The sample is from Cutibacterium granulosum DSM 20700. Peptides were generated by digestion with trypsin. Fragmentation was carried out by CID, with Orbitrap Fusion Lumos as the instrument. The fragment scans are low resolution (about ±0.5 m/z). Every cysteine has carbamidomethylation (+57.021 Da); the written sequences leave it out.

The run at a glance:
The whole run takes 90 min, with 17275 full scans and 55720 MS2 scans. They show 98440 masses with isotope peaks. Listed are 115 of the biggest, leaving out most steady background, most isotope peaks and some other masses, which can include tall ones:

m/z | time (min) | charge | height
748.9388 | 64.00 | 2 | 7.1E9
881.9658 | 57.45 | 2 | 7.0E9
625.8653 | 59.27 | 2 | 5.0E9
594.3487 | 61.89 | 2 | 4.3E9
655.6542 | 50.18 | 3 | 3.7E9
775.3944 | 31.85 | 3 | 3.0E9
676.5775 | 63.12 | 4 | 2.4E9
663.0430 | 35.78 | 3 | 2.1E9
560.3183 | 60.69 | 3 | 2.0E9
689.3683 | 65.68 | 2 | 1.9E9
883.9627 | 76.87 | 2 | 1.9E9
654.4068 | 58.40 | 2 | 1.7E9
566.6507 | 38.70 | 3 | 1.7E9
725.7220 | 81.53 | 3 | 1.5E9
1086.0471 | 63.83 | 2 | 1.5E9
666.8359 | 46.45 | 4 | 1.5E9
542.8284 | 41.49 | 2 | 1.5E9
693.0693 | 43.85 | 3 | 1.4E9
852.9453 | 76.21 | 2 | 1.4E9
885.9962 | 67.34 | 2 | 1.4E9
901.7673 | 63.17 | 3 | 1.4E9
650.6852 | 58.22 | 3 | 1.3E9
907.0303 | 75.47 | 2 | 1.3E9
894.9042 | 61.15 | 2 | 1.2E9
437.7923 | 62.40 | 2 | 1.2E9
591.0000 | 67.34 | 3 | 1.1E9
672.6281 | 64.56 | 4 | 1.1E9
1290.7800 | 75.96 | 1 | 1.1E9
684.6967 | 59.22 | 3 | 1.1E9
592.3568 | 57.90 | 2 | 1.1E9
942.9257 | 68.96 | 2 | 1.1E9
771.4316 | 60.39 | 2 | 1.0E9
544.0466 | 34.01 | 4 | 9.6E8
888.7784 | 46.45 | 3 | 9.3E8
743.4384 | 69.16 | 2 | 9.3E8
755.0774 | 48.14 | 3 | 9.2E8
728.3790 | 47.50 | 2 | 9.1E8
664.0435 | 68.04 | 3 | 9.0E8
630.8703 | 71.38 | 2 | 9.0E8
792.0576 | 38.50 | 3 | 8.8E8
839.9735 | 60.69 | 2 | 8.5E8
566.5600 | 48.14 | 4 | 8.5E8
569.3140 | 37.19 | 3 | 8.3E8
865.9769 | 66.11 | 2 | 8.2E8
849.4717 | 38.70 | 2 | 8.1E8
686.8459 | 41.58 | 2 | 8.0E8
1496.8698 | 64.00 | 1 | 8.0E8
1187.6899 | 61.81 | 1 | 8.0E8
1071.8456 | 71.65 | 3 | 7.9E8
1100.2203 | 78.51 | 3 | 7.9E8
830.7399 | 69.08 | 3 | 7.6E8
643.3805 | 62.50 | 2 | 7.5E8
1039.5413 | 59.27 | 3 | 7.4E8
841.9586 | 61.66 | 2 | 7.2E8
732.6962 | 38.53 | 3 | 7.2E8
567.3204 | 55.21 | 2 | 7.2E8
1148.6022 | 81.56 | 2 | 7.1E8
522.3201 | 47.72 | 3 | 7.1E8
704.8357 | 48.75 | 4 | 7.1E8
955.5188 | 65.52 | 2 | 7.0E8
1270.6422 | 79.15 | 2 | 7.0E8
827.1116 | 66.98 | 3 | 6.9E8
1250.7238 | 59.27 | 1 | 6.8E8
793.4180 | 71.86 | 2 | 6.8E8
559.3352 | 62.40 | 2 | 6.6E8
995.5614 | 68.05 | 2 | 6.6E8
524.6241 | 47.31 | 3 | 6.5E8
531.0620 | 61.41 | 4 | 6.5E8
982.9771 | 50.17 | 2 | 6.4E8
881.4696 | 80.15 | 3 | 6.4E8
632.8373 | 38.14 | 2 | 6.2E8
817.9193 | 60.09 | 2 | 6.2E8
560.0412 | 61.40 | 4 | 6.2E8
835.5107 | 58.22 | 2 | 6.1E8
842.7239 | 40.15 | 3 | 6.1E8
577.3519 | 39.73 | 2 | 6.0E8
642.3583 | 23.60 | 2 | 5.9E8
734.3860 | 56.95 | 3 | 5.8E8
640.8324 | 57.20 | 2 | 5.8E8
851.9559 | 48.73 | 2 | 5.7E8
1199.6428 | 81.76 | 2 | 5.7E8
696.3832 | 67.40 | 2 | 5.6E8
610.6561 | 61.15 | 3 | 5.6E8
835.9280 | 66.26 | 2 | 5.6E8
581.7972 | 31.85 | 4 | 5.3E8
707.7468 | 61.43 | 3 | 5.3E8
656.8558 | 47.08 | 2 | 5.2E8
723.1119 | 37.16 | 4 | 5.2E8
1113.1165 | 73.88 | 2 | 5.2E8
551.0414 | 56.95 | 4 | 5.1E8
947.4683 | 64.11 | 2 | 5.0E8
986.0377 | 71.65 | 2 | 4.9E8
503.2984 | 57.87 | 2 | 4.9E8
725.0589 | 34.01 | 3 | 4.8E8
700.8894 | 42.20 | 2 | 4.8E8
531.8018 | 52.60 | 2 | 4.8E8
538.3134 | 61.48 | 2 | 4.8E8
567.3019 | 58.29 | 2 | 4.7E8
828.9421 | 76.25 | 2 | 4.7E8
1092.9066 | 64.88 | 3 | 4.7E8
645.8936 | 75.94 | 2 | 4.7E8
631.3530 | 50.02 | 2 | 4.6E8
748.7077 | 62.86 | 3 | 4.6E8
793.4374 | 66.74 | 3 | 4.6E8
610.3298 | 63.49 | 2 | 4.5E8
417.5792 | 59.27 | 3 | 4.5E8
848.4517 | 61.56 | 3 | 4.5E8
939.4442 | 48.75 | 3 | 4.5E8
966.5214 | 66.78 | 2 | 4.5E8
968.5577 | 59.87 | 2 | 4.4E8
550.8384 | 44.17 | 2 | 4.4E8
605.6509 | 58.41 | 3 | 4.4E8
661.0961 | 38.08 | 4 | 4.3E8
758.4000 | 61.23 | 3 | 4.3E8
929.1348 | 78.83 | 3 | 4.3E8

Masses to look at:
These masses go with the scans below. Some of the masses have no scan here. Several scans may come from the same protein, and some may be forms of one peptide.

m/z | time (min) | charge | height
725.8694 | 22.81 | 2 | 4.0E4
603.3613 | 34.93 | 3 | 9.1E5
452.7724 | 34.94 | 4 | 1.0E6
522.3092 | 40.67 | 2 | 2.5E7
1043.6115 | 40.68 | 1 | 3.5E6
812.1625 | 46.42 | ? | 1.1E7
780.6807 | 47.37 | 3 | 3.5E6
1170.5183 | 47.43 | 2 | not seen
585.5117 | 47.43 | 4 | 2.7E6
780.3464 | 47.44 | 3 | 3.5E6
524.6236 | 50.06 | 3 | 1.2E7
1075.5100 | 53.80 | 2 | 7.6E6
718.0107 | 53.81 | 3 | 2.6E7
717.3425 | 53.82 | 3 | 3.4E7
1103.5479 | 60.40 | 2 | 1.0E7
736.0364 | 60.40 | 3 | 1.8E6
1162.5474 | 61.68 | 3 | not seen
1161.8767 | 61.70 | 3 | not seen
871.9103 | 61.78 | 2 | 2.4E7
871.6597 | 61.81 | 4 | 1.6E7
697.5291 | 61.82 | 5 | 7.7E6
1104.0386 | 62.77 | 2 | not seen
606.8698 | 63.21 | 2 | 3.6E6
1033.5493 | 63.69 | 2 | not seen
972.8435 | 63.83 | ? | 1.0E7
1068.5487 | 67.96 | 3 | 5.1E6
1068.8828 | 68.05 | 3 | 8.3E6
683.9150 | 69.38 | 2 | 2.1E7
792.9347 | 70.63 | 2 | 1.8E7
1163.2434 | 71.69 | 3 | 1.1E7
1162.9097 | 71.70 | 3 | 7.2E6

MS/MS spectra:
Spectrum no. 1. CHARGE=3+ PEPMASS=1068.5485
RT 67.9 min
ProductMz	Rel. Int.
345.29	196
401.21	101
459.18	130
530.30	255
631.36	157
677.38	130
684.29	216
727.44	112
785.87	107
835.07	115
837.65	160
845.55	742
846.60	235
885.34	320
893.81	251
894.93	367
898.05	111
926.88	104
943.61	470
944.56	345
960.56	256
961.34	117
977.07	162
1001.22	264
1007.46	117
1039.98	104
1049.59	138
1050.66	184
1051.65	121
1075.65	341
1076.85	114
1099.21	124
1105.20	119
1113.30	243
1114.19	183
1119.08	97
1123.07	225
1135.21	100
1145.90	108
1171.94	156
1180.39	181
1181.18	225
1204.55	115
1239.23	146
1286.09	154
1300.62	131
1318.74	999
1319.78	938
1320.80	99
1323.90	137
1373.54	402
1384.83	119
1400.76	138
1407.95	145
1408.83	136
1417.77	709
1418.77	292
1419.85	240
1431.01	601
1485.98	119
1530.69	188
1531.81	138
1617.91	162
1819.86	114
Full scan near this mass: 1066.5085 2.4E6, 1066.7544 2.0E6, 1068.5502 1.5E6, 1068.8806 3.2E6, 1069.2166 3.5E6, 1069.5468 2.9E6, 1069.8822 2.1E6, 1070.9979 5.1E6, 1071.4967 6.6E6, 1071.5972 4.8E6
Proposed peptides: {"NKLPDRDFVSLVTTSLVNEDDPAFANPTK": "99%"}
Protein: Carbamate kinase (L860_04520, A0A9X5LVC3)
Ions assigned:
y3: 345.29
y5: 530.30
y6: 677.38
b15 2+: 837.65
y8: 845.55
y8 iso1: 846.60
b16-H2O 2+: 885.34
b17 2+: 943.61
y9: 960.56
y10: 1075.65
b20 2+: 1123.07
b21 2+: 1180.39
y11: 1204.55
y12-H2O: 1300.62
y12 or y24 2+: 1318.74
b25 2+: 1373.54
b12: 1384.83
y13-NH3: 1400.76
y13: 1417.77
y13 iso1: 1418.77
b13: 1485.98
y14: 1530.69
y14 iso1: 1531.81
y15: 1617.91
y17: 1819.86

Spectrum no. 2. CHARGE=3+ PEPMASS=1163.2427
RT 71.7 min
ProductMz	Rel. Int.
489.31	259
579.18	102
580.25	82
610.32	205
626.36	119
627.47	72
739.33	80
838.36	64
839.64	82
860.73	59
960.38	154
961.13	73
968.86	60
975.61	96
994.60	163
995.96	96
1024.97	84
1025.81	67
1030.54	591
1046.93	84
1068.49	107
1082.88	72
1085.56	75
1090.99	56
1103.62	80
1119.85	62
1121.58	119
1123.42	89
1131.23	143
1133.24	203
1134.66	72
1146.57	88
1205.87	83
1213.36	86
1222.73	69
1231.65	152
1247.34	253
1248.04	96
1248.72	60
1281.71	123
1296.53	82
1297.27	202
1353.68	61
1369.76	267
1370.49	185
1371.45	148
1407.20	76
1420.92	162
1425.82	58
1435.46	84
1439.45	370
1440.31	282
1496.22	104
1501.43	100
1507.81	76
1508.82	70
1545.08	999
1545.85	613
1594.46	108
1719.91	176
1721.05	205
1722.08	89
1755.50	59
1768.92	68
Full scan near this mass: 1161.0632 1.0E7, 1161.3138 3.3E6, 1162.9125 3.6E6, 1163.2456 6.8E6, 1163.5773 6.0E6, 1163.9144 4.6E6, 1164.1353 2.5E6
Proposed peptides: {"GVEIPNPSTVDITDDVDPDLISAEGVVIHPGCR at M+1": "99%"}
Protein: UDP-N-acetylglucosamine pyrophosphorylase (L860_05070, A0A9X5LTN2)
Ions assigned:
y4: 489.31
b6: 610.32
y5: 626.36
y6: 739.33
y7: 838.36
y16 2+: 860.73
y9 or b10: 994.60
y19 2+: 1024.97
y29 3+: 1030.54
b20 2+: 1046.93
y20 2+: 1082.88
b21 2+: 1103.62
y21 2+: 1133.24
b12: 1222.73
y23 2+ or b24 2+: 1247.34
y12: 1281.71
y24 2+: 1296.53
y27 2+: 1439.45
y28 2+: 1496.22
y14: 1507.81
y14 iso1: 1508.82
y29 2+: 1545.08
y16: 1719.91
y16 iso1: 1721.05

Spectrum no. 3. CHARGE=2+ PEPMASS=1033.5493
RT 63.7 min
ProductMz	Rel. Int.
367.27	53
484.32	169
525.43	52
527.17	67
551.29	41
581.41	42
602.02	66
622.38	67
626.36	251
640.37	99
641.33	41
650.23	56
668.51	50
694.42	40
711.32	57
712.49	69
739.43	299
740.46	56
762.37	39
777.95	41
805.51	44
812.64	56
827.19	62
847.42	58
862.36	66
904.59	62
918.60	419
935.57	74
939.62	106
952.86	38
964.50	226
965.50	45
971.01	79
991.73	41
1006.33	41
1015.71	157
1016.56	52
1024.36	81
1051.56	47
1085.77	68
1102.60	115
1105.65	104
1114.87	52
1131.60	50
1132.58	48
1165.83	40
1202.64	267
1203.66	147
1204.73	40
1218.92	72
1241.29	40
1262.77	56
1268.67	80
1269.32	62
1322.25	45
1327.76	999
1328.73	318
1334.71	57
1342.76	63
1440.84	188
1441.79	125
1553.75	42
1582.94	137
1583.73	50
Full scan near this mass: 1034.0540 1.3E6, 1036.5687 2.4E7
Proposed peptides: {"AVVDAGIIPVCCGGGGVPVIR": "90%"}
Protein: Carbamate kinase (L860_04520, A0A9X5LVC3)
Ions assigned:
b4-H2O: 367.27
y4: 484.32
y6-H2O: 622.38
b7: 626.36
y6: 640.37
y6 iso1: 641.33
b8: 739.43
b8 iso1: 740.46
b10: 935.57
y19-H2O 2+: 939.62
prec-H2O 2+: 1024.36
y11: 1131.60
y13: 1327.76
y13 iso1: 1328.73
y14: 1440.84
y14 iso1: 1441.79
y15: 1553.75
b17: 1582.94

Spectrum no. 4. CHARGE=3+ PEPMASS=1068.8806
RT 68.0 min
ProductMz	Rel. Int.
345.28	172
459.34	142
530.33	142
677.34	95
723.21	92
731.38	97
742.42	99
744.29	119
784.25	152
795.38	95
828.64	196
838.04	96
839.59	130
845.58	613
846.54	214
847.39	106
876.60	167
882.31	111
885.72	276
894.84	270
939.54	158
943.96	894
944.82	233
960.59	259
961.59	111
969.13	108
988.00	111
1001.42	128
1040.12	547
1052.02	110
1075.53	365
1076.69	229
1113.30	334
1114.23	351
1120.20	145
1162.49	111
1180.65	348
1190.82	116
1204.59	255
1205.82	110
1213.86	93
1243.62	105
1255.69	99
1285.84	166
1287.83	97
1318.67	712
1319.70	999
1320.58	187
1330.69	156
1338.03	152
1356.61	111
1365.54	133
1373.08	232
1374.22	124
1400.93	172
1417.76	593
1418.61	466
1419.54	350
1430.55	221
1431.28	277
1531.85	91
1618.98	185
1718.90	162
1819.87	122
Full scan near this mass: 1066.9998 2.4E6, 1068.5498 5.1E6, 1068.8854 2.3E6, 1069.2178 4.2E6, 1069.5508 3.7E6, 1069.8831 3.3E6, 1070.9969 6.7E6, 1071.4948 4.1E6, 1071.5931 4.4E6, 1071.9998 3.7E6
Compared with scan 1, the neutral mass is about 1.00 Da heavier. Shared peaks include that scan's y5, y6, y8, y9, y10, y11, y13 and y17.
Proposed peptides: {"N[Deamidated]KLPDRDFVSLVTTSLVNEDDPAFANPTK": "85%", "anything else": "15%"}
Protein: Carbamate kinase (L860_04520, A0A9X5LVC3)
Ions assigned:
y3: 345.28
y4: 459.34
y5: 530.33
y6: 677.34
y7-NH3: 731.38
b13 2+: 744.29
b15 2+: 838.04
y8: 845.58
y8 iso1: 846.54
b16-H2O 2+: 885.72
b16 2+: 894.84
b17 2+: 943.96
y9: 960.59
y9 iso1: 961.59
y27 3+: 988.00
b18 2+: 1001.42
y10: 1075.53
y10 iso1: 1076.69
b20-H2O 2+: 1114.23
b21 2+: 1180.65
y11: 1204.59
b23-H2O 2+: 1255.69
y12: 1318.67
y13: 1417.76
y13 iso1: 1418.61
y16: 1718.90
y17: 1819.87

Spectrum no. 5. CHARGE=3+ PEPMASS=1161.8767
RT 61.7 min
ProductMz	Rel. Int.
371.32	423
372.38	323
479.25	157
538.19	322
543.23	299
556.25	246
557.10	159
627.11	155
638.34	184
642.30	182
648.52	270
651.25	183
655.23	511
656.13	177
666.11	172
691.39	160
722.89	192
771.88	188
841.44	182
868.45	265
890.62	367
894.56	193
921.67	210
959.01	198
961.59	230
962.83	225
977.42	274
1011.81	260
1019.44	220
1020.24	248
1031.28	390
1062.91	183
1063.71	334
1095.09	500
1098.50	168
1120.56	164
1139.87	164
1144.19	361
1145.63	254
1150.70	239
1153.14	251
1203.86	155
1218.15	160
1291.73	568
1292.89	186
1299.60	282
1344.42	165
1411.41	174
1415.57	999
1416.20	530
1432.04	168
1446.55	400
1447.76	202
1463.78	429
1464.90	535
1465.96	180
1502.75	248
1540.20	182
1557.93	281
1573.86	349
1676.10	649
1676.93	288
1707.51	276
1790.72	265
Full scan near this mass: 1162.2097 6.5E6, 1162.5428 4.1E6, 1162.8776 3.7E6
Proposed peptides: {"SDHSEVGSSYIHFNFTPDGDKTTASLFGDVPR": "90%"}
Protein: UDP-N-acetylglucosamine pyrophosphorylase (L860_05070, A0A9X5LTN2)
Ions assigned:
y3: 371.32
b5-H2O: 538.19
y5: 543.23
b5: 556.25
y18 3+: 642.30
b6: 655.23
b6 iso1: 656.13
b9-H2O: 868.45
y8: 890.62
b25 3+: 894.56
y9: 961.59
y19 2+: 1019.44
y11-H2O: 1145.63
y22 2+: 1218.15
y12: 1291.73
y12 iso1: 1292.89
b12: 1299.60
y26 2+: 1415.57
b13: 1446.55
y14: 1463.78
y27 2+: 1464.90
y16: 1676.10
y16 iso1: 1676.93
b16-H2O: 1790.72

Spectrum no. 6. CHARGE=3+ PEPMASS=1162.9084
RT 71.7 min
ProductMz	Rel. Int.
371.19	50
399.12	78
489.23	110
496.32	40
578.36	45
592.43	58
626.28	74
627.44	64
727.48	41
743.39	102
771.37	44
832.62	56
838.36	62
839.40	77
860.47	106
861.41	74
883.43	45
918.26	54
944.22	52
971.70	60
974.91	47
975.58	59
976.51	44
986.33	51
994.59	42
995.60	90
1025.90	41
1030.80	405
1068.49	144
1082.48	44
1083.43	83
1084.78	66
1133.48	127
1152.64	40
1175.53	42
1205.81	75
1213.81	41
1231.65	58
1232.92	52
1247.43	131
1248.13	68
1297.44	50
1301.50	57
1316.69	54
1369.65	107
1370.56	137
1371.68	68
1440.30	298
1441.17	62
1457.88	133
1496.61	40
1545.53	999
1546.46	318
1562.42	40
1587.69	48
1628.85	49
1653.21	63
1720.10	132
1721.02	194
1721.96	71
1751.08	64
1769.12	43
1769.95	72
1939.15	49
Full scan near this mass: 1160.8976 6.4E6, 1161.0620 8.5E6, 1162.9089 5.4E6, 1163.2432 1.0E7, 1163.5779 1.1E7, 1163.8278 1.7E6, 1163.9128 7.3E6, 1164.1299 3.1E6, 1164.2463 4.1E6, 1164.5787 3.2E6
Proposed peptides: {"GVEIPNPSTVDITDDVDPDLISAEGVVIHPGCR": "90%"}
Protein: UDP-N-acetylglucosamine pyrophosphorylase (L860_05070, A0A9X5LTN2)
Ions assigned:
a4: 371.19
b4: 399.12
y4: 489.23
b5: 496.32
b6-H2O: 592.43
y5: 626.28
y7: 838.36
y16 2+: 860.47
y17 2+: 918.26
y20 2+: 1082.48
y21 2+: 1133.48
y23 2+ or b24 2+: 1247.43
y16: 1720.10

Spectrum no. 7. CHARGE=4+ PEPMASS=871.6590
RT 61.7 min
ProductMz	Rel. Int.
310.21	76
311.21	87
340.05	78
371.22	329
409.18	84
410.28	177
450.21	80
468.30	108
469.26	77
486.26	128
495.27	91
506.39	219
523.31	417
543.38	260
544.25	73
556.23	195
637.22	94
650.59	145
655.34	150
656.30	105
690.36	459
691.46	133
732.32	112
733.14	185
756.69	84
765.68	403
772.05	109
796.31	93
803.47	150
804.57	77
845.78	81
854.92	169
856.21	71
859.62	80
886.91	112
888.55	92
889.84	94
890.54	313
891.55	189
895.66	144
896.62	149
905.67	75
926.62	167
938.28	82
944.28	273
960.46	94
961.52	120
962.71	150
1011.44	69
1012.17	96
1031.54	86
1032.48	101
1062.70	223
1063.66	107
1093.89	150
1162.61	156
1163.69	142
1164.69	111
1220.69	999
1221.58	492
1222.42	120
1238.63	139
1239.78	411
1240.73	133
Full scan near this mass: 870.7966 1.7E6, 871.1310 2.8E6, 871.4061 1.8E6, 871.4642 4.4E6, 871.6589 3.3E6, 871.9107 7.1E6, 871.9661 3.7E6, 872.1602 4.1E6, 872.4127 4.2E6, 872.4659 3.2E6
The same neutral mass as scan 5, in a different charge state and at about the same time. Shared peaks include that scan's b5, b6, y3, y5, y8 and y9.
Proposed peptides: {"SDHSEVGSSYIHFNFTPDGDKTTASLFGDVPR": "99%"}
Protein: UDP-N-acetylglucosamine pyrophosphorylase (L860_05070, A0A9X5LTN2)
Ions assigned:
b3: 340.05
y3: 371.22
b4-H2O: 409.18
y4-H2O: 468.30
y4: 486.26
y5: 543.38
y5 iso1: 544.25
b5: 556.23
b12 2+: 650.59
b6: 655.34
y6: 690.36
y6 iso1: 691.46
y7: 803.47
y7 iso1: 804.57
y8: 890.54
y8 iso1: 891.55
y9: 961.52
y18 2+: 962.71
y10: 1062.70
y10 iso1: 1063.66
b11: 1162.61
y11: 1163.69
y11 iso1: 1164.69

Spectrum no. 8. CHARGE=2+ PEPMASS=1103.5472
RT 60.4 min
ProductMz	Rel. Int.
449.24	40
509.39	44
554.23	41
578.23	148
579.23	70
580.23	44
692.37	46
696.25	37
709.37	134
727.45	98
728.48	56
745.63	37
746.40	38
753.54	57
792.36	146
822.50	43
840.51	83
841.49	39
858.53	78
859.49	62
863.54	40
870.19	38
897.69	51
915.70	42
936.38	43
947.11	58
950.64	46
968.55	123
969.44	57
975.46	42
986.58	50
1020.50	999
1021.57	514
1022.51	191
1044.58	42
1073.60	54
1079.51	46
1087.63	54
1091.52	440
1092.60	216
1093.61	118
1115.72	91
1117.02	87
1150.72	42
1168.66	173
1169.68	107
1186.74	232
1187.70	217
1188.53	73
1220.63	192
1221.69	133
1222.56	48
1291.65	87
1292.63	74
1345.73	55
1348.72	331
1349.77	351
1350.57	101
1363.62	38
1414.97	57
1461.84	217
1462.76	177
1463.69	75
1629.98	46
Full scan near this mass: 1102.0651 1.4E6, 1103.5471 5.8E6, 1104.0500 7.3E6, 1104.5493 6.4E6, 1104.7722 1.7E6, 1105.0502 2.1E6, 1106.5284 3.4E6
Proposed peptides: {"TVISSGSILGAEAPMTIENCR": "99%"}
Protein: UDP-N-acetylglucosamine pyrophosphorylase (L860_05070, A0A9X5LTN2)
Ions assigned:
y3: 449.24
y4: 578.23
y4 iso1: 579.23
b8-H2O: 727.45
b8-H2O iso1: 728.48
b8: 745.63
y6: 792.36
b9-H2O: 840.51
b9-H2O iso1: 841.49
b9: 858.53
b10-H2O: 897.69
b10: 915.70
y18 2+: 947.11
b11-H2O: 968.55
b11-H2O iso1: 969.44
b11: 986.58
y8: 1020.50
y8 iso1: 1021.57
y9-H2O: 1073.60
a12: 1087.63
y9: 1091.52
y9 iso1: 1092.60
b12: 1115.72
b13-H2O: 1168.66
b13-H2O iso1: 1169.68
b13: 1186.74
b13 iso1: 1187.70
y10: 1220.63
y10 iso1: 1221.69
y11: 1291.65
y11 iso1: 1292.63
y12: 1348.72
y12 iso1: 1349.77
b15: 1414.97
y13: 1461.84
y13 iso1: 1462.76

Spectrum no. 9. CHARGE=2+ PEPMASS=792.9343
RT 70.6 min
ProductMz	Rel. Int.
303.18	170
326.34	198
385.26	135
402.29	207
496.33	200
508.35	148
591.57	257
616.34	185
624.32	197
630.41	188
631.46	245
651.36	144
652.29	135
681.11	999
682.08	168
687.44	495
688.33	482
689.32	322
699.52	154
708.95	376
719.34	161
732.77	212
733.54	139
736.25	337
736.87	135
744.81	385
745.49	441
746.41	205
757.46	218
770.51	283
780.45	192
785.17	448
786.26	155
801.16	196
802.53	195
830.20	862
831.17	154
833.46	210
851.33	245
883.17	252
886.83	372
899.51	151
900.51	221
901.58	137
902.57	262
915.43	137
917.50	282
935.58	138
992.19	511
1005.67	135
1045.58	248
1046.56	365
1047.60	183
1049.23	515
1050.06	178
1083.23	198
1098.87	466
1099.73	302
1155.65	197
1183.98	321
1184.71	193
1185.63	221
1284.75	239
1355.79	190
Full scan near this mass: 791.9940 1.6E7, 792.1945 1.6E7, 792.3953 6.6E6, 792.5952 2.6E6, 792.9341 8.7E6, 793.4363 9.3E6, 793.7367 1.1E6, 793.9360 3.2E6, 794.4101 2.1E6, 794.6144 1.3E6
Proposed peptides: {"AVIGSLEDIGDIVAGR": "75%", "anything else": "25%"}
Protein: Carbamate kinase (L860_04520, A0A9X5LVC3), if the peptide is right
Ions assigned:
y3: 303.18
y4-NH3: 385.26
y4: 402.29
y6: 630.41
y13 2+: 651.36
y7: 687.44
y15 2+ or a8: 757.46
y9: 915.43
y13-NH3: 1284.75

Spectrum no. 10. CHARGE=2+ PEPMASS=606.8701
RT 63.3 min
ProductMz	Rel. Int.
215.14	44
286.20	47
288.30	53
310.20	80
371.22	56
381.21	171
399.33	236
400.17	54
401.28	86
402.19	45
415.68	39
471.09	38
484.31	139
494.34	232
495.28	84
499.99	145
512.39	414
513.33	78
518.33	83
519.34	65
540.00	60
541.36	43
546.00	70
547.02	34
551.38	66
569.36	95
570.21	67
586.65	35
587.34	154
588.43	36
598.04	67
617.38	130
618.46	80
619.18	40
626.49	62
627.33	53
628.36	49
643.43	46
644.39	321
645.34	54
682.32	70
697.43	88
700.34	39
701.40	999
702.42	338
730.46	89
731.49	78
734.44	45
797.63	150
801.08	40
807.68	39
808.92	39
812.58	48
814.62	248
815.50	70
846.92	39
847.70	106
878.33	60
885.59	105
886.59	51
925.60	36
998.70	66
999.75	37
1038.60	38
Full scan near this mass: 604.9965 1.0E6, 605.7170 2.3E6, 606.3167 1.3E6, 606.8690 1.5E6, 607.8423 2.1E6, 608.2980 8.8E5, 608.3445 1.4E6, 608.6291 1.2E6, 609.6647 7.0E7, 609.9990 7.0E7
Proposed peptides: {"ITLALGGN[Deamidated]ALLR": "90%"}
Protein: Carbamate kinase (L860_04520, A0A9X5LVC3)
Ions assigned:
b2: 215.14
y2: 288.30
b3-H2O: 310.20
a4: 371.22
b4-H2O: 381.21
b4: 399.33
b4 iso1: 400.17
y3: 401.28
a5: 484.31
b5-H2O: 494.34
b5-H2O iso1: 495.28
y10 2+: 499.99
b5: 512.39
b5 iso1: 513.33
b6-H2O: 551.38
b6 or y5-H2O: 569.36
y5: 587.34
y5 iso1: 588.43
b7: 626.49
y6: 644.39
y6 iso1: 645.34
y7: 701.40
y7 iso1: 702.42
b9: 812.58
y8: 814.62
y8 iso1: 815.50
y9: 885.59
y9 iso1: 886.59
b10: 925.60
y10: 998.70
y10 iso1: 999.75
b11: 1038.60

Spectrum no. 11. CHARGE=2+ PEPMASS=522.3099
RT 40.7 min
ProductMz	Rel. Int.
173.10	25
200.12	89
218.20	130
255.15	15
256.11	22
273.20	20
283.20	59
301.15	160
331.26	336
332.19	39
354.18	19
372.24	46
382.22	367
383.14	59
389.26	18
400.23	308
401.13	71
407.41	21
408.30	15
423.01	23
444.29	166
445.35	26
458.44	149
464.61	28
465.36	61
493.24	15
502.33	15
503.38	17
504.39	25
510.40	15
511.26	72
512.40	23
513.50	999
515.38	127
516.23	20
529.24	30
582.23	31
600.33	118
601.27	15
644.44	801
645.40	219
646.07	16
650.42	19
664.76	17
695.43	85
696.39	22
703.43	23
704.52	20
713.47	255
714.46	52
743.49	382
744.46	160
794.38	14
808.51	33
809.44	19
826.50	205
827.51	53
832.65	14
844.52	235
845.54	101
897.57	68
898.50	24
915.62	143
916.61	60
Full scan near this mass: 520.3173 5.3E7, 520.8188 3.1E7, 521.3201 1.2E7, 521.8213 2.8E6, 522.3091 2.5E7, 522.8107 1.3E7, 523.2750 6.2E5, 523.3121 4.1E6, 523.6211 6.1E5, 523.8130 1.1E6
Proposed peptides: {"GAATVEALIAK": "99%"}
Protein: UDP-N-acetylglucosamine pyrophosphorylase (L860_05070, A0A9X5LTN2)
Ions assigned:
b3: 200.12
y2: 218.20
b4-H2O: 283.20
b4: 301.15
y3: 331.26
b5-H2O: 382.22
b5-H2O iso1: 383.14
b5: 400.23
b5 iso1: 401.13
y8 2+: 423.01
y4: 444.29
y4 iso1: 445.35
y9 2+: 458.44
b6-H2O: 511.26
b6-H2O iso1: 512.40
prec-H2O 2+: 513.50
y5: 515.38
y5 iso1: 516.23
b6: 529.24
b7-H2O: 582.23
b7: 600.33
b7 iso1: 601.27
y6: 644.44
y6 iso1: 645.40
b8-H2O: 695.43
b8: 713.47
b8 iso1: 714.46
y7: 743.49
y7 iso1: 744.46
b9-H2O: 808.51
b9-H2O iso1: 809.44
b9: 826.50
y8: 844.52
y8 iso1: 845.54
y9: 915.62
y9 iso1: 916.61

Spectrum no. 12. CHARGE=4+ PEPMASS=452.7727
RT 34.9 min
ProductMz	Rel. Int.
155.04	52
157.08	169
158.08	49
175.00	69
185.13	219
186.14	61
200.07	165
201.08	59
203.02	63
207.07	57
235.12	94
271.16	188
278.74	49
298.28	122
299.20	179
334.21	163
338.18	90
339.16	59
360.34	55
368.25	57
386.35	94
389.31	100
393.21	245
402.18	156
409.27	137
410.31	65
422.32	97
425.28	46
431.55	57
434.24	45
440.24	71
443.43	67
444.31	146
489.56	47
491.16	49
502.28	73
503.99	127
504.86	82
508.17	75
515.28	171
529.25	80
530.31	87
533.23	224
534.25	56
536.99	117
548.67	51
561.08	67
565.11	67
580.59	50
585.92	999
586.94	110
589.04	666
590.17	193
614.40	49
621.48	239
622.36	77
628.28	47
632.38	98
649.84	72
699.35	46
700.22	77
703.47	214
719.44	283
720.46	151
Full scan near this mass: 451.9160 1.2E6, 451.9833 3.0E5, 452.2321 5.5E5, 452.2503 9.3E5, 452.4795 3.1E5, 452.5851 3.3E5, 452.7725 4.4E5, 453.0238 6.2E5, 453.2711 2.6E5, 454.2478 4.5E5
Proposed peptides: {"AGAVSFVPVTPVRPVRR": "99%"}
Protein: Transglutaminase-like domain-containing protein (H641_09638, U1G9L2)
Ions assigned:
y1-H2O: 157.08
y1: 175.00
b3: 200.07
b4: 299.20
b5: 386.35
y10 3+: 393.21
b6-H2O: 515.28
b6: 533.23
b6 iso1: 534.25
y10 2+: 589.04
b7: 632.38

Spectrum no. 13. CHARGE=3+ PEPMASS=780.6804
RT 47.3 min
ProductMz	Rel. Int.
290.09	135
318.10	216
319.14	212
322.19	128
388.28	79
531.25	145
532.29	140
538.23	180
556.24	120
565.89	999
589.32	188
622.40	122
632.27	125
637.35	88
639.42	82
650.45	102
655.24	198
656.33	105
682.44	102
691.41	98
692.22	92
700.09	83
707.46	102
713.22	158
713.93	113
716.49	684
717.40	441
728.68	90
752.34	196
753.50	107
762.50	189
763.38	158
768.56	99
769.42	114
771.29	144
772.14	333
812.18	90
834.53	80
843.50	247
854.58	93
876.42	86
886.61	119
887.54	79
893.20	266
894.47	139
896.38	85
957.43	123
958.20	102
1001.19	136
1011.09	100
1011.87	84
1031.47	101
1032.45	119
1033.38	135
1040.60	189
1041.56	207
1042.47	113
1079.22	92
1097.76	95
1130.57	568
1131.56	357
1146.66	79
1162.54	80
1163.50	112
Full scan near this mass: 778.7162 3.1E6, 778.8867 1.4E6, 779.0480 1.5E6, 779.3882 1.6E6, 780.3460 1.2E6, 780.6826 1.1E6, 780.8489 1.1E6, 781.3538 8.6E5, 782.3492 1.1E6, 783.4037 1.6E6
Relative to scan 7, the neutral mass is about 1143.59 Da lighter. Shared peaks include scan 7's b5, b6, b11 and b12 2+.
Proposed peptides: {"SDHSEVGSSYIHFN[Deamidated]FTPDGDK": "80%", "SDHSEVGSSYIHFNFTPDGDK at M+1": "10%"}
The extra dalton could be deamidation or an isotope peak.
Protein: UDP-N-acetylglucosamine pyrophosphorylase (L860_05070, A0A9X5LTN2)
Ions assigned, assuming the first:
y3: 319.14
y5: 531.25
b5-H2O: 538.23
b5: 556.24
y6: 632.27
b6-H2O or y11-H2O 2+: 637.35
b12 2+: 650.45
b6: 655.24
b6 iso1: 656.33
y13 2+ or a8: 771.29
y15 2+: 843.50
y8-H2O: 876.42
y16 2+: 893.20
y8: 894.47
y17 2+: 957.43
y18 2+: 1001.19
y9: 1041.56
y9 iso1: 1042.47
b20 2+: 1097.76
b11: 1162.54

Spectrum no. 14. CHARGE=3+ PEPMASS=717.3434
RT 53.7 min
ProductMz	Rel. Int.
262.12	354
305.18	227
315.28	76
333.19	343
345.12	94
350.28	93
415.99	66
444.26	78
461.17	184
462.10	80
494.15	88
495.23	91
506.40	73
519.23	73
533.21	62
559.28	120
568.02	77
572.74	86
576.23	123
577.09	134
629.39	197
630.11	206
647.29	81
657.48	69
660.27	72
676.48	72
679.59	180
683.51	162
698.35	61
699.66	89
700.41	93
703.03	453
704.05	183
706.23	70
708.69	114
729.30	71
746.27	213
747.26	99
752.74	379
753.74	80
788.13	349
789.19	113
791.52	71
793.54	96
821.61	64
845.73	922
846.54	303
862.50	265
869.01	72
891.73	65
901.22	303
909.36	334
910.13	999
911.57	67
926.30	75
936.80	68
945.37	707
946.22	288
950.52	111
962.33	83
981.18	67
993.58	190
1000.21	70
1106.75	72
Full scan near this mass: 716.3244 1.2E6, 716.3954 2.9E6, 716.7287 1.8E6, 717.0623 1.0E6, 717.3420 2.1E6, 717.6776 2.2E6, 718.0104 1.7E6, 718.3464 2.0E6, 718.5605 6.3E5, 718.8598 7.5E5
Proposed peptides: {"GGFAQDAVFLDGASMGSGAHVR": "90%"}
Protein: UDP-N-acetylglucosamine pyrophosphorylase (L860_05070, A0A9X5LTN2)
Ions assigned:
b3: 262.12
a4: 305.18
b4: 333.19
b5-NH3: 444.26
b5: 461.17
y11-H2O 2+: 506.40
b6-NH3: 559.28
y12 2+: 572.74
b6: 576.23
y13 2+: 629.39
b7: 647.29
y20 3+: 679.59
y14 2+: 703.03
b8-NH3: 729.30
b8: 746.27
b8 iso1: 747.26
y15 2+: 752.74
y16 2+: 788.13
y17 2+: 845.73
y9: 901.22
y18 2+: 909.36
y19 2+: 945.37

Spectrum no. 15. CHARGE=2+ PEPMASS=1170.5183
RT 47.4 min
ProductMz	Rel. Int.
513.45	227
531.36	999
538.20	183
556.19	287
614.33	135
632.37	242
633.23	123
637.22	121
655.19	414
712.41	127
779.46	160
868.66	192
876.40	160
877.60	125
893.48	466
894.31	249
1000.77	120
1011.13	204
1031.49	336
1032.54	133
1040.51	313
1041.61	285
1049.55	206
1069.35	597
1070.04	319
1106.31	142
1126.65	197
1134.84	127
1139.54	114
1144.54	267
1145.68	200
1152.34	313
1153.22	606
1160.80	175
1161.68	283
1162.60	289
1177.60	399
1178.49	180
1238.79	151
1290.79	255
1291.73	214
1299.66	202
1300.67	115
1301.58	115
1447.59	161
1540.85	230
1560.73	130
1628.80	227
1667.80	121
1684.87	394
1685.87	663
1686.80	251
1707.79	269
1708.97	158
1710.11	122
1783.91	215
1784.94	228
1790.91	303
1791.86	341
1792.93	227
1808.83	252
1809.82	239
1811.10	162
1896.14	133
Proposed peptides: {"SDHSEVGSSYIHFNFTPDGDK at M+1": "99%"}
Protein: UDP-N-acetylglucosamine pyrophosphorylase (L860_05070, A0A9X5LTN2)
Ions assigned:
y5: 531.36
b5-H2O: 538.20
b5: 556.19
y6-H2O: 614.33
y6: 632.37
y6 iso1: 633.23
b6: 655.19
b7: 712.41
y7: 779.46
y8-NH3: 876.40
y8: 893.48
y8 iso1: 894.31
y18 2+: 1000.77
b18 2+: 1011.13
b10-H2O: 1031.49
b10-H2O iso1: 1032.54
y9: 1040.51
b10: 1049.55
y19 2+: 1069.35
y20 2+: 1126.65
b11-H2O: 1144.54
b11-H2O iso1: 1145.68
b11: 1162.60
y10: 1177.60
y10 iso1: 1178.49
y11: 1290.79
y11 iso1: 1291.73
b12: 1299.66
b12 iso1: 1300.67
y13: 1540.85
b14: 1560.73
y15-NH3: 1667.80
y15: 1684.87
b15: 1707.79
b15 iso1: 1708.97
y16: 1783.91
y16 iso1: 1784.94
b16-H2O: 1790.91
b16-H2O iso1: 1791.86
b16: 1808.83
b16 iso1: 1809.82

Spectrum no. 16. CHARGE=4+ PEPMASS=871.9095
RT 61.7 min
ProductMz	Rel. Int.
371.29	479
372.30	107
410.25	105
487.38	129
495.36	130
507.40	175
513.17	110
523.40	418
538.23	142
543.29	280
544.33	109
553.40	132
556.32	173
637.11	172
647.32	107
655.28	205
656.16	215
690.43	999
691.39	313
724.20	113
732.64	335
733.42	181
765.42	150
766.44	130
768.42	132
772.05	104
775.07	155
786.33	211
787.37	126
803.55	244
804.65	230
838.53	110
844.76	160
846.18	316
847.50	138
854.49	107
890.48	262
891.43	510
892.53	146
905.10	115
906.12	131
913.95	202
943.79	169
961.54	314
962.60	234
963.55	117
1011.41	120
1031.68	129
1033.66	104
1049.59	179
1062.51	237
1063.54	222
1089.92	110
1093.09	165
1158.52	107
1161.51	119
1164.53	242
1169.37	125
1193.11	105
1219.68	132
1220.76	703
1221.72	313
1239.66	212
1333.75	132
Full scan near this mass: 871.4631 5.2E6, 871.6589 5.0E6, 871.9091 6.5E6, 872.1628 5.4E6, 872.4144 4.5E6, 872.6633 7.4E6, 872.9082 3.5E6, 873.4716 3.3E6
Proposed peptides: {"SDHSEVGSSYIHFNFTPDGDKTTASLFGDVPR at M+1": "95%"}
Protein: UDP-N-acetylglucosamine pyrophosphorylase (L860_05070, A0A9X5LTN2)
Ions assigned:
y3: 371.29
y3 iso1: 372.30
b5-H2O: 538.23
y5: 543.29
y5 iso1: 544.33
b5: 556.32
b6: 655.28
y6: 690.43
y6 iso1: 691.39
y14 2+: 732.64
y7: 803.55
y16 2+: 838.53
b15 2+: 854.49
y8: 890.48
b16 2+: 905.10
y9: 961.54
y10: 1062.51
y20 2+: 1093.09

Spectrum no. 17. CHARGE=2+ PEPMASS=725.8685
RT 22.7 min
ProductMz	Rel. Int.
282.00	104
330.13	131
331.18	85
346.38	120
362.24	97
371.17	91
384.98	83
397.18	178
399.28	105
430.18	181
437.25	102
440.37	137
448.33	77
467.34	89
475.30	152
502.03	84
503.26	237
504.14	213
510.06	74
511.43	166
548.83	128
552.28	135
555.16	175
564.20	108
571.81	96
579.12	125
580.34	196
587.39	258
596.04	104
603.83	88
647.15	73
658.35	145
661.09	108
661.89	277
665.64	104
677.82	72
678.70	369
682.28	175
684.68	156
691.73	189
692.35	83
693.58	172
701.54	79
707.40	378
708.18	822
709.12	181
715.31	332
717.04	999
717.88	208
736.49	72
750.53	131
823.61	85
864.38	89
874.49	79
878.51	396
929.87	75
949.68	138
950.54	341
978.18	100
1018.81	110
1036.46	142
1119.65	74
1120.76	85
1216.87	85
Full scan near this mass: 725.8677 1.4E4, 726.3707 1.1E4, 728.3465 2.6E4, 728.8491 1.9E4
Proposed peptides: {"AGQGTSAQYNAALAK": "99%"}
Protein: Transglutaminase-like domain-containing protein (H641_09638, U1G9L2)
Ions assigned:
b5-H2O: 397.18
y9 2+: 475.30
b6: 502.03
y10-H2O 2+: 510.06
b7-H2O: 555.16
y6: 587.39
y13 2+: 661.89
b8: 701.54
prec-H2O 2+: 717.04
y7: 750.53
b9: 864.38
y8: 878.51
y9: 949.68
y10: 1036.46
y11-H2O: 1119.65

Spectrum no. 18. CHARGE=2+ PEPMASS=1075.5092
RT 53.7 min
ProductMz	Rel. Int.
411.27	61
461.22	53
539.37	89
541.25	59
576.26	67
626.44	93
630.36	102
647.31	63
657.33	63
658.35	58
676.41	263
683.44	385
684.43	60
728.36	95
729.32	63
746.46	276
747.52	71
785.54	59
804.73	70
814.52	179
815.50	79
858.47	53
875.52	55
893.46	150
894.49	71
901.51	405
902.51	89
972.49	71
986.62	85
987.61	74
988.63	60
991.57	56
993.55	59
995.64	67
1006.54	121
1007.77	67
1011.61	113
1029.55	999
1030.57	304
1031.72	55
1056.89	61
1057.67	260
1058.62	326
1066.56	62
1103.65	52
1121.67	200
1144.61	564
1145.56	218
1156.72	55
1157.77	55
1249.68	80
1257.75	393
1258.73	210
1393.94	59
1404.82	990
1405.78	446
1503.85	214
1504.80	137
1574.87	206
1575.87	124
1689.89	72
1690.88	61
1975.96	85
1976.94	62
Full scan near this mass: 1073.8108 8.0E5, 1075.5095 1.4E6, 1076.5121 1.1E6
Same neutral mass as scan 14, in a different charge state and at about the same time. Shared peaks include that scan's b5, b6, b7, b8 and y9.
Proposed peptides: {"GGFAQDAVFLDGASMGSGAHVR": "99%"}
Protein: UDP-N-acetylglucosamine pyrophosphorylase (L860_05070, A0A9X5LTN2)
Ions assigned:
y3: 411.27
b5: 461.22
y5: 539.37
b6: 576.26
y6: 626.44
b7-NH3: 630.36
b7: 647.31
y7: 683.44
y7 iso1: 684.43
b8-H2O: 728.36
b8: 746.46
b8 iso1: 747.52
y8: 814.52
y8 iso1: 815.50
b9-H2O: 875.52
b9: 893.46
b9 iso1: 894.49
y9: 901.51
y9 iso1: 902.51
y10: 972.49
b10: 1006.54
y11-H2O: 1011.61
y11: 1029.55
y11 iso1: 1030.57
prec-H2O 2+: 1066.56
b11-H2O: 1103.65
b11: 1121.67
y12: 1144.61
y12 iso1: 1145.56
b13: 1249.68
y13: 1257.75
y13 iso1: 1258.73
y14: 1404.82
y14 iso1: 1405.78
y15: 1503.85
y15 iso1: 1504.80
y16: 1574.87
y16 iso1: 1575.87
y17: 1689.89
y17 iso1: 1690.88
b21: 1975.96
b21 iso1: 1976.94

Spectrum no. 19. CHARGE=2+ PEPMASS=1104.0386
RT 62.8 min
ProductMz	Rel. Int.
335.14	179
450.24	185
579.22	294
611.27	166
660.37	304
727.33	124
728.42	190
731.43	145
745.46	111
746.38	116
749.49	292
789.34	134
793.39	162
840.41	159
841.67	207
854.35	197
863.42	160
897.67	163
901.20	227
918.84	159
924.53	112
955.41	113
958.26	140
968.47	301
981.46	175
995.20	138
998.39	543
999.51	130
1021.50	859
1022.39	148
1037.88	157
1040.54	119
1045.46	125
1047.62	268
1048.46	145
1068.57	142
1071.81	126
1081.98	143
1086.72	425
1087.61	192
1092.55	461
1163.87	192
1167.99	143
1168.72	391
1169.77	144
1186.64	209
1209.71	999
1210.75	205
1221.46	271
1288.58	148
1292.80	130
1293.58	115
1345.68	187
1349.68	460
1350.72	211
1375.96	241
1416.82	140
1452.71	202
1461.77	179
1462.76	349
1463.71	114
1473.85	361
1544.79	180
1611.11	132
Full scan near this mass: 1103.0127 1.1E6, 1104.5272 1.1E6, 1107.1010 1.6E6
Proposed peptides: {"TVISSGSILGAEAPMTIEN[Deamidated]CR": "99%"}
Protein: UDP-N-acetylglucosamine pyrophosphorylase (L860_05070, A0A9X5LTN2)
Ions assigned:
y2: 335.14
y3: 450.24
y4: 579.22
y10 2+: 611.27
b8: 745.46
y6: 793.39
y7: 924.53
y8: 1021.50
y8 iso1: 1022.39
y9: 1092.55
b13-H2O: 1168.72
b13-H2O iso1: 1169.77
b13: 1186.64
y10: 1221.46
y12: 1349.68
y12 iso1: 1350.72
y13: 1462.76
y13 iso1: 1463.71

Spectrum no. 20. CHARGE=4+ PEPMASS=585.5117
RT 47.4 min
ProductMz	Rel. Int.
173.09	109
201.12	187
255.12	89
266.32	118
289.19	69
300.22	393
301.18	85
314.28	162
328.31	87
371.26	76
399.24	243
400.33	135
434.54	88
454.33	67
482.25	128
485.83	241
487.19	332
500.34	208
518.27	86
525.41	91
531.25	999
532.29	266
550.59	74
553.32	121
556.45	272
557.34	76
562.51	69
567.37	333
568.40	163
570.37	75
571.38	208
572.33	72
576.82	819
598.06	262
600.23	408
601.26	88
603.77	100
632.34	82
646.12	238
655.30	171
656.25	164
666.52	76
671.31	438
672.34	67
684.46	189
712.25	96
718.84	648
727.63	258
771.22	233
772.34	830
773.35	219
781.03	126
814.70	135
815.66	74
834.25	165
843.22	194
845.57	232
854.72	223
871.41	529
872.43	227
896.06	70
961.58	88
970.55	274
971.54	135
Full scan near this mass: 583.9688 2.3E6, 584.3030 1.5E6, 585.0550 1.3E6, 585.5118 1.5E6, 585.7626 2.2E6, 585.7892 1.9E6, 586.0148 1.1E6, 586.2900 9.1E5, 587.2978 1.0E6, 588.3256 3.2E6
Against scan 5, this peptide measures about 1144.59 Da lighter. The peaks in common include that scan's b6. Shifted by that mass, divided by the ion's charge: that scan's y16 to 531.25 (y5 here), y22 2+ to 646.12 (y11 2+ here), y26 2+ to 843.22 (y15 2+ here).
Proposed peptides: {"SDHSEVGSSYIHFNFTPDGDK": "99%"}
Protein: UDP-N-acetylglucosamine pyrophosphorylase (L860_05070, A0A9X5LTN2)
Ions assigned:
y5 2+: 266.32
b6 2+: 328.31
b10 2+: 525.41
y5: 531.25
y5 iso1: 532.29
y15 3+: 562.51
b16 3+: 603.77
y6: 632.34
y11 2+: 646.12
b6: 655.30
b7: 712.25
y12 2+: 727.63
y13 2+ or a8: 771.22
b14 2+: 781.03
y14 2+: 814.70
y15 2+: 843.22
b15-H2O 2+: 845.57
b15 2+: 854.72
b16-H2O 2+: 896.06

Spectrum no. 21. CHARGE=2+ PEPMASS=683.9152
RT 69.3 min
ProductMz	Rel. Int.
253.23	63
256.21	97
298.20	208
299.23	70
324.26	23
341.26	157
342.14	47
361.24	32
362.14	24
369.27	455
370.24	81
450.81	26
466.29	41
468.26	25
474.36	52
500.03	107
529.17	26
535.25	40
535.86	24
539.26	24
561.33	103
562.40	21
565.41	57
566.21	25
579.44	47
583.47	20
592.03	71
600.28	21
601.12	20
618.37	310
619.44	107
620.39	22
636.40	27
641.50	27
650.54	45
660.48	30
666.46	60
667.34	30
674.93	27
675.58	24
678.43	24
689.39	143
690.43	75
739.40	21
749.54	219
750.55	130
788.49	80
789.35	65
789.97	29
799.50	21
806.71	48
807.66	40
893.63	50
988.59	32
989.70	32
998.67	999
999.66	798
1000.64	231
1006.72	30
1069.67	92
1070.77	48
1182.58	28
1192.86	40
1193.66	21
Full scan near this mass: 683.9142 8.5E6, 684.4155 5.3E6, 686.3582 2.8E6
Proposed peptides: {"LALAPIVAGSIWR": "99%"}
Protein: Transglutaminase-like domain-containing protein (H641_09638, U1G9L2)
Ions assigned:
b3: 298.20
a4: 341.26
y2: 361.24
b4: 369.27
b4 iso1: 370.24
b5: 466.29
y3: 474.36
y9 2+: 500.03
y4: 561.33
y4 iso1: 562.40
b6: 579.44
y11 2+: 592.03
y5-H2O: 600.28
y5: 618.37
y5 iso1: 619.44
a7: 650.54
b7-H2O: 660.48
prec-H2O 2+: 674.93
b7: 678.43
y6: 689.39
y6 iso1: 690.43
b8: 749.54
b8 iso1: 750.55
y7: 788.49
b10: 893.63
b11-H2O: 988.59
y9: 998.67
y9 iso1: 999.66
b11: 1006.72
y10: 1069.67
y10 iso1: 1070.77
b12: 1192.86
b12 iso1: 1193.66

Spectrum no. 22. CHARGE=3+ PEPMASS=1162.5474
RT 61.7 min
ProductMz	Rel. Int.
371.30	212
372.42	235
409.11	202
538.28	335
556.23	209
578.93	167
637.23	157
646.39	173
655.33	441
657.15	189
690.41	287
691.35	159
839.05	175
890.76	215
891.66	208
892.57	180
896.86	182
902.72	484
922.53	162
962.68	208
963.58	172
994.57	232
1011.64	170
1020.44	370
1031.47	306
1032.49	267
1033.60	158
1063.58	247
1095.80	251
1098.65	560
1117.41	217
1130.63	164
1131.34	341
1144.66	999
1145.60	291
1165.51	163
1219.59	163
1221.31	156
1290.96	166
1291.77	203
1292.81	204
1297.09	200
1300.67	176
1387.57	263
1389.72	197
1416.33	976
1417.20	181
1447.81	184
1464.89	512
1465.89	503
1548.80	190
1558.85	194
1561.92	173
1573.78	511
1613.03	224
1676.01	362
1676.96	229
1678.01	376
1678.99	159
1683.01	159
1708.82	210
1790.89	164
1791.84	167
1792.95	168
Proposed peptides: {"SDHSEVGSSYIHFNFTPDGDKTTASLFGDVPR at M+2": "85%", "SDHSEVGSSYIHFN[Deamidated]FTPDGDKTTASLFGDVPR at M+1": "5%"}
The extra dalton could be deamidation or an isotope peak.
Protein: UDP-N-acetylglucosamine pyrophosphorylase (L860_05070, A0A9X5LTN2)
Ions assigned, assuming the first:
y3: 371.30
b4-H2O: 409.11
b5-H2O: 538.28
b5: 556.23
b6-H2O: 637.23
y12 2+: 646.39
b6: 655.33
y6: 690.41
y6 iso1: 691.35
y8: 890.76
y18 2+: 962.68
b10-H2O: 1031.47
b11-H2O: 1144.66
b11-H2O iso1: 1145.60
y12: 1291.77
y12 iso1: 1292.81
y13-NH3: 1389.72
y27 2+: 1464.89
y16: 1676.01
y16 iso1: 1676.96
b16-H2O: 1790.89
b16-H2O iso1: 1791.84

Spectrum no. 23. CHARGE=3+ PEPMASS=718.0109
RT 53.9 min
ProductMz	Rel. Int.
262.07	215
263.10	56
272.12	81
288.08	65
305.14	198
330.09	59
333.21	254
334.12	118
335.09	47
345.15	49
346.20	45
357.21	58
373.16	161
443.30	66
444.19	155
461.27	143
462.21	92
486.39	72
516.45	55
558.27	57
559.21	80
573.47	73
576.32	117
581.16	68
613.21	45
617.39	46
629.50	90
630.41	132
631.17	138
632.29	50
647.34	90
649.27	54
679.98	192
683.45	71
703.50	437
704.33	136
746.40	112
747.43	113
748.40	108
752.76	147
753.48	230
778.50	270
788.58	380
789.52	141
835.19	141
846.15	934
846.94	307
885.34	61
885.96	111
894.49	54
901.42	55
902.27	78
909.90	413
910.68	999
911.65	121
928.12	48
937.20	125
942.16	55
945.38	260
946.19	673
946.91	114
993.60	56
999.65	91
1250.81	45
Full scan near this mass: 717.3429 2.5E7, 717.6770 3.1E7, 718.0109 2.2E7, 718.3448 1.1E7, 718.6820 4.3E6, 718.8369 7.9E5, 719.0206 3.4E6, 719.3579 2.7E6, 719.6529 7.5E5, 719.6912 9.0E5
Proposed peptides: {"GGFAQDAVFLDGASMGSGAHVR at M+2": "90%"}
Protein: UDP-N-acetylglucosamine pyrophosphorylase (L860_05070, A0A9X5LTN2)
Ions assigned:
b3: 262.07
b4: 333.21
b5-H2O: 443.30
b5-NH3: 444.19
b5: 461.27
b6-NH3: 559.21
b6: 576.32
y13 2+: 629.50
y19 3+ or b7-NH3: 630.41
b7: 647.34
y7: 683.45
b8: 746.40
y15 2+: 752.76
b18 2+: 835.19
y9: 901.42
y18 2+: 909.90
y19 2+: 945.38

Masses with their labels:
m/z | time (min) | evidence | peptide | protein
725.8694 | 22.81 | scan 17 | AGQGTSAQYNAALAK | Transglutaminase-like domain-containing protein (U1G9L2)
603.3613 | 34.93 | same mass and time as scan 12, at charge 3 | AGAVSFVPVTPVRPVRR | Transglutaminase-like domain-containing protein (U1G9L2)
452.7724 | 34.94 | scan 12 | AGAVSFVPVTPVRPVRR | Transglutaminase-like domain-containing protein (U1G9L2)
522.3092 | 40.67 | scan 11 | GAATVEALIAK | UDP-N-acetylglucosamine pyrophosphorylase (A0A9X5LTN2)
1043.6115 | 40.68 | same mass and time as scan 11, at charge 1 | GAATVEALIAK | UDP-N-acetylglucosamine pyrophosphorylase (A0A9X5LTN2)
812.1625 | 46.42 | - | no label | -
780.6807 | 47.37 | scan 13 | SDHSEVGSSYIHFN[Deamidated]FTPDGDK (uncertain) | UDP-N-acetylglucosamine pyrophosphorylase (A0A9X5LTN2)
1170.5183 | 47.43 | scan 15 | SDHSEVGSSYIHFNFTPDGDK at M+1 | UDP-N-acetylglucosamine pyrophosphorylase (A0A9X5LTN2)
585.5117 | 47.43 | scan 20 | SDHSEVGSSYIHFNFTPDGDK | UDP-N-acetylglucosamine pyrophosphorylase (A0A9X5LTN2)
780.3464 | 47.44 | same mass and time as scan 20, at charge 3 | SDHSEVGSSYIHFNFTPDGDK | UDP-N-acetylglucosamine pyrophosphorylase (A0A9X5LTN2)
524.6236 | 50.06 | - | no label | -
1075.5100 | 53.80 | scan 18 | GGFAQDAVFLDGASMGSGAHVR | UDP-N-acetylglucosamine pyrophosphorylase (A0A9X5LTN2)
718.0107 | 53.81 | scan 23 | GGFAQDAVFLDGASMGSGAHVR at M+2 | UDP-N-acetylglucosamine pyrophosphorylase (A0A9X5LTN2)
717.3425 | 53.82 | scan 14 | GGFAQDAVFLDGASMGSGAHVR | UDP-N-acetylglucosamine pyrophosphorylase (A0A9X5LTN2)
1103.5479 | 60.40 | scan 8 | TVISSGSILGAEAPMTIENCR | UDP-N-acetylglucosamine pyrophosphorylase (A0A9X5LTN2)
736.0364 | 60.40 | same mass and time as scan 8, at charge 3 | TVISSGSILGAEAPMTIENCR | UDP-N-acetylglucosamine pyrophosphorylase (A0A9X5LTN2)
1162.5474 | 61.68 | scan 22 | SDHSEVGSSYIHFNFTPDGDKTTASLFGDVPR at M+2 | UDP-N-acetylglucosamine pyrophosphorylase (A0A9X5LTN2)
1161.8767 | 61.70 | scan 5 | SDHSEVGSSYIHFNFTPDGDKTTASLFGDVPR | UDP-N-acetylglucosamine pyrophosphorylase (A0A9X5LTN2)
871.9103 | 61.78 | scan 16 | SDHSEVGSSYIHFNFTPDGDKTTASLFGDVPR at M+1 | UDP-N-acetylglucosamine pyrophosphorylase (A0A9X5LTN2)
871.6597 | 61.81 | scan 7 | SDHSEVGSSYIHFNFTPDGDKTTASLFGDVPR | UDP-N-acetylglucosamine pyrophosphorylase (A0A9X5LTN2)
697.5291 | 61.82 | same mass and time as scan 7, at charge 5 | SDHSEVGSSYIHFNFTPDGDKTTASLFGDVPR | UDP-N-acetylglucosamine pyrophosphorylase (A0A9X5LTN2)
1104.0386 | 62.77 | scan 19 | TVISSGSILGAEAPMTIEN[Deamidated]CR | UDP-N-acetylglucosamine pyrophosphorylase (A0A9X5LTN2)
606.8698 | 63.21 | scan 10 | ITLALGGN[Deamidated]ALLR | Carbamate kinase (A0A9X5LVC3)
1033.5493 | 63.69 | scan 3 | AVVDAGIIPVCCGGGGVPVIR | Carbamate kinase (A0A9X5LVC3)
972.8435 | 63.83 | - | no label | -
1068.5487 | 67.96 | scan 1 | NKLPDRDFVSLVTTSLVNEDDPAFANPTK | Carbamate kinase (A0A9X5LVC3)
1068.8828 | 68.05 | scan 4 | N[Deamidated]KLPDRDFVSLVTTSLVNEDDPAFANPTK | Carbamate kinase (A0A9X5LVC3)
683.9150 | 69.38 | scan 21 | LALAPIVAGSIWR | Transglutaminase-like domain-containing protein (U1G9L2)
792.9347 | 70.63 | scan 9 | AVIGSLEDIGDIVAGR (uncertain) | Carbamate kinase (A0A9X5LVC3), if the peptide is right
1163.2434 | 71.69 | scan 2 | GVEIPNPSTVDITDDVDPDLISAEGVVIHPGCR at M+1 | UDP-N-acetylglucosamine pyrophosphorylase (A0A9X5LTN2)
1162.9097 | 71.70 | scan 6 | GVEIPNPSTVDITDDVDPDLISAEGVVIHPGCR | UDP-N-acetylglucosamine pyrophosphorylase (A0A9X5LTN2)

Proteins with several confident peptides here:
- Scans 1, 3, 4 and 10: 3 peptides of Carbamate kinase (L860_04520, A0A9X5LVC3). These scans cover residues 3-14, 93-121 and 170-190 of its 301 residues. Scan 9 may belong here too.
- Scans 2, 5, 6, 7, 8, 11, 13, 14, 15, 16, 18, 19, 20, 22 and 23: 6 peptides of UDP-N-acetylglucosamine pyrophosphorylase (L860_05070, A0A9X5LTN2). These scans cover residues 5-48, 54-74, 83-104 and 150-181 of its 398 residues.
- Scans 12, 17 and 21: 3 peptides of Transglutaminase-like domain-containing protein (H641_09638, U1G9L2). These scans cover residues 95-109, 161-177 and 185-197 of its 217 residues.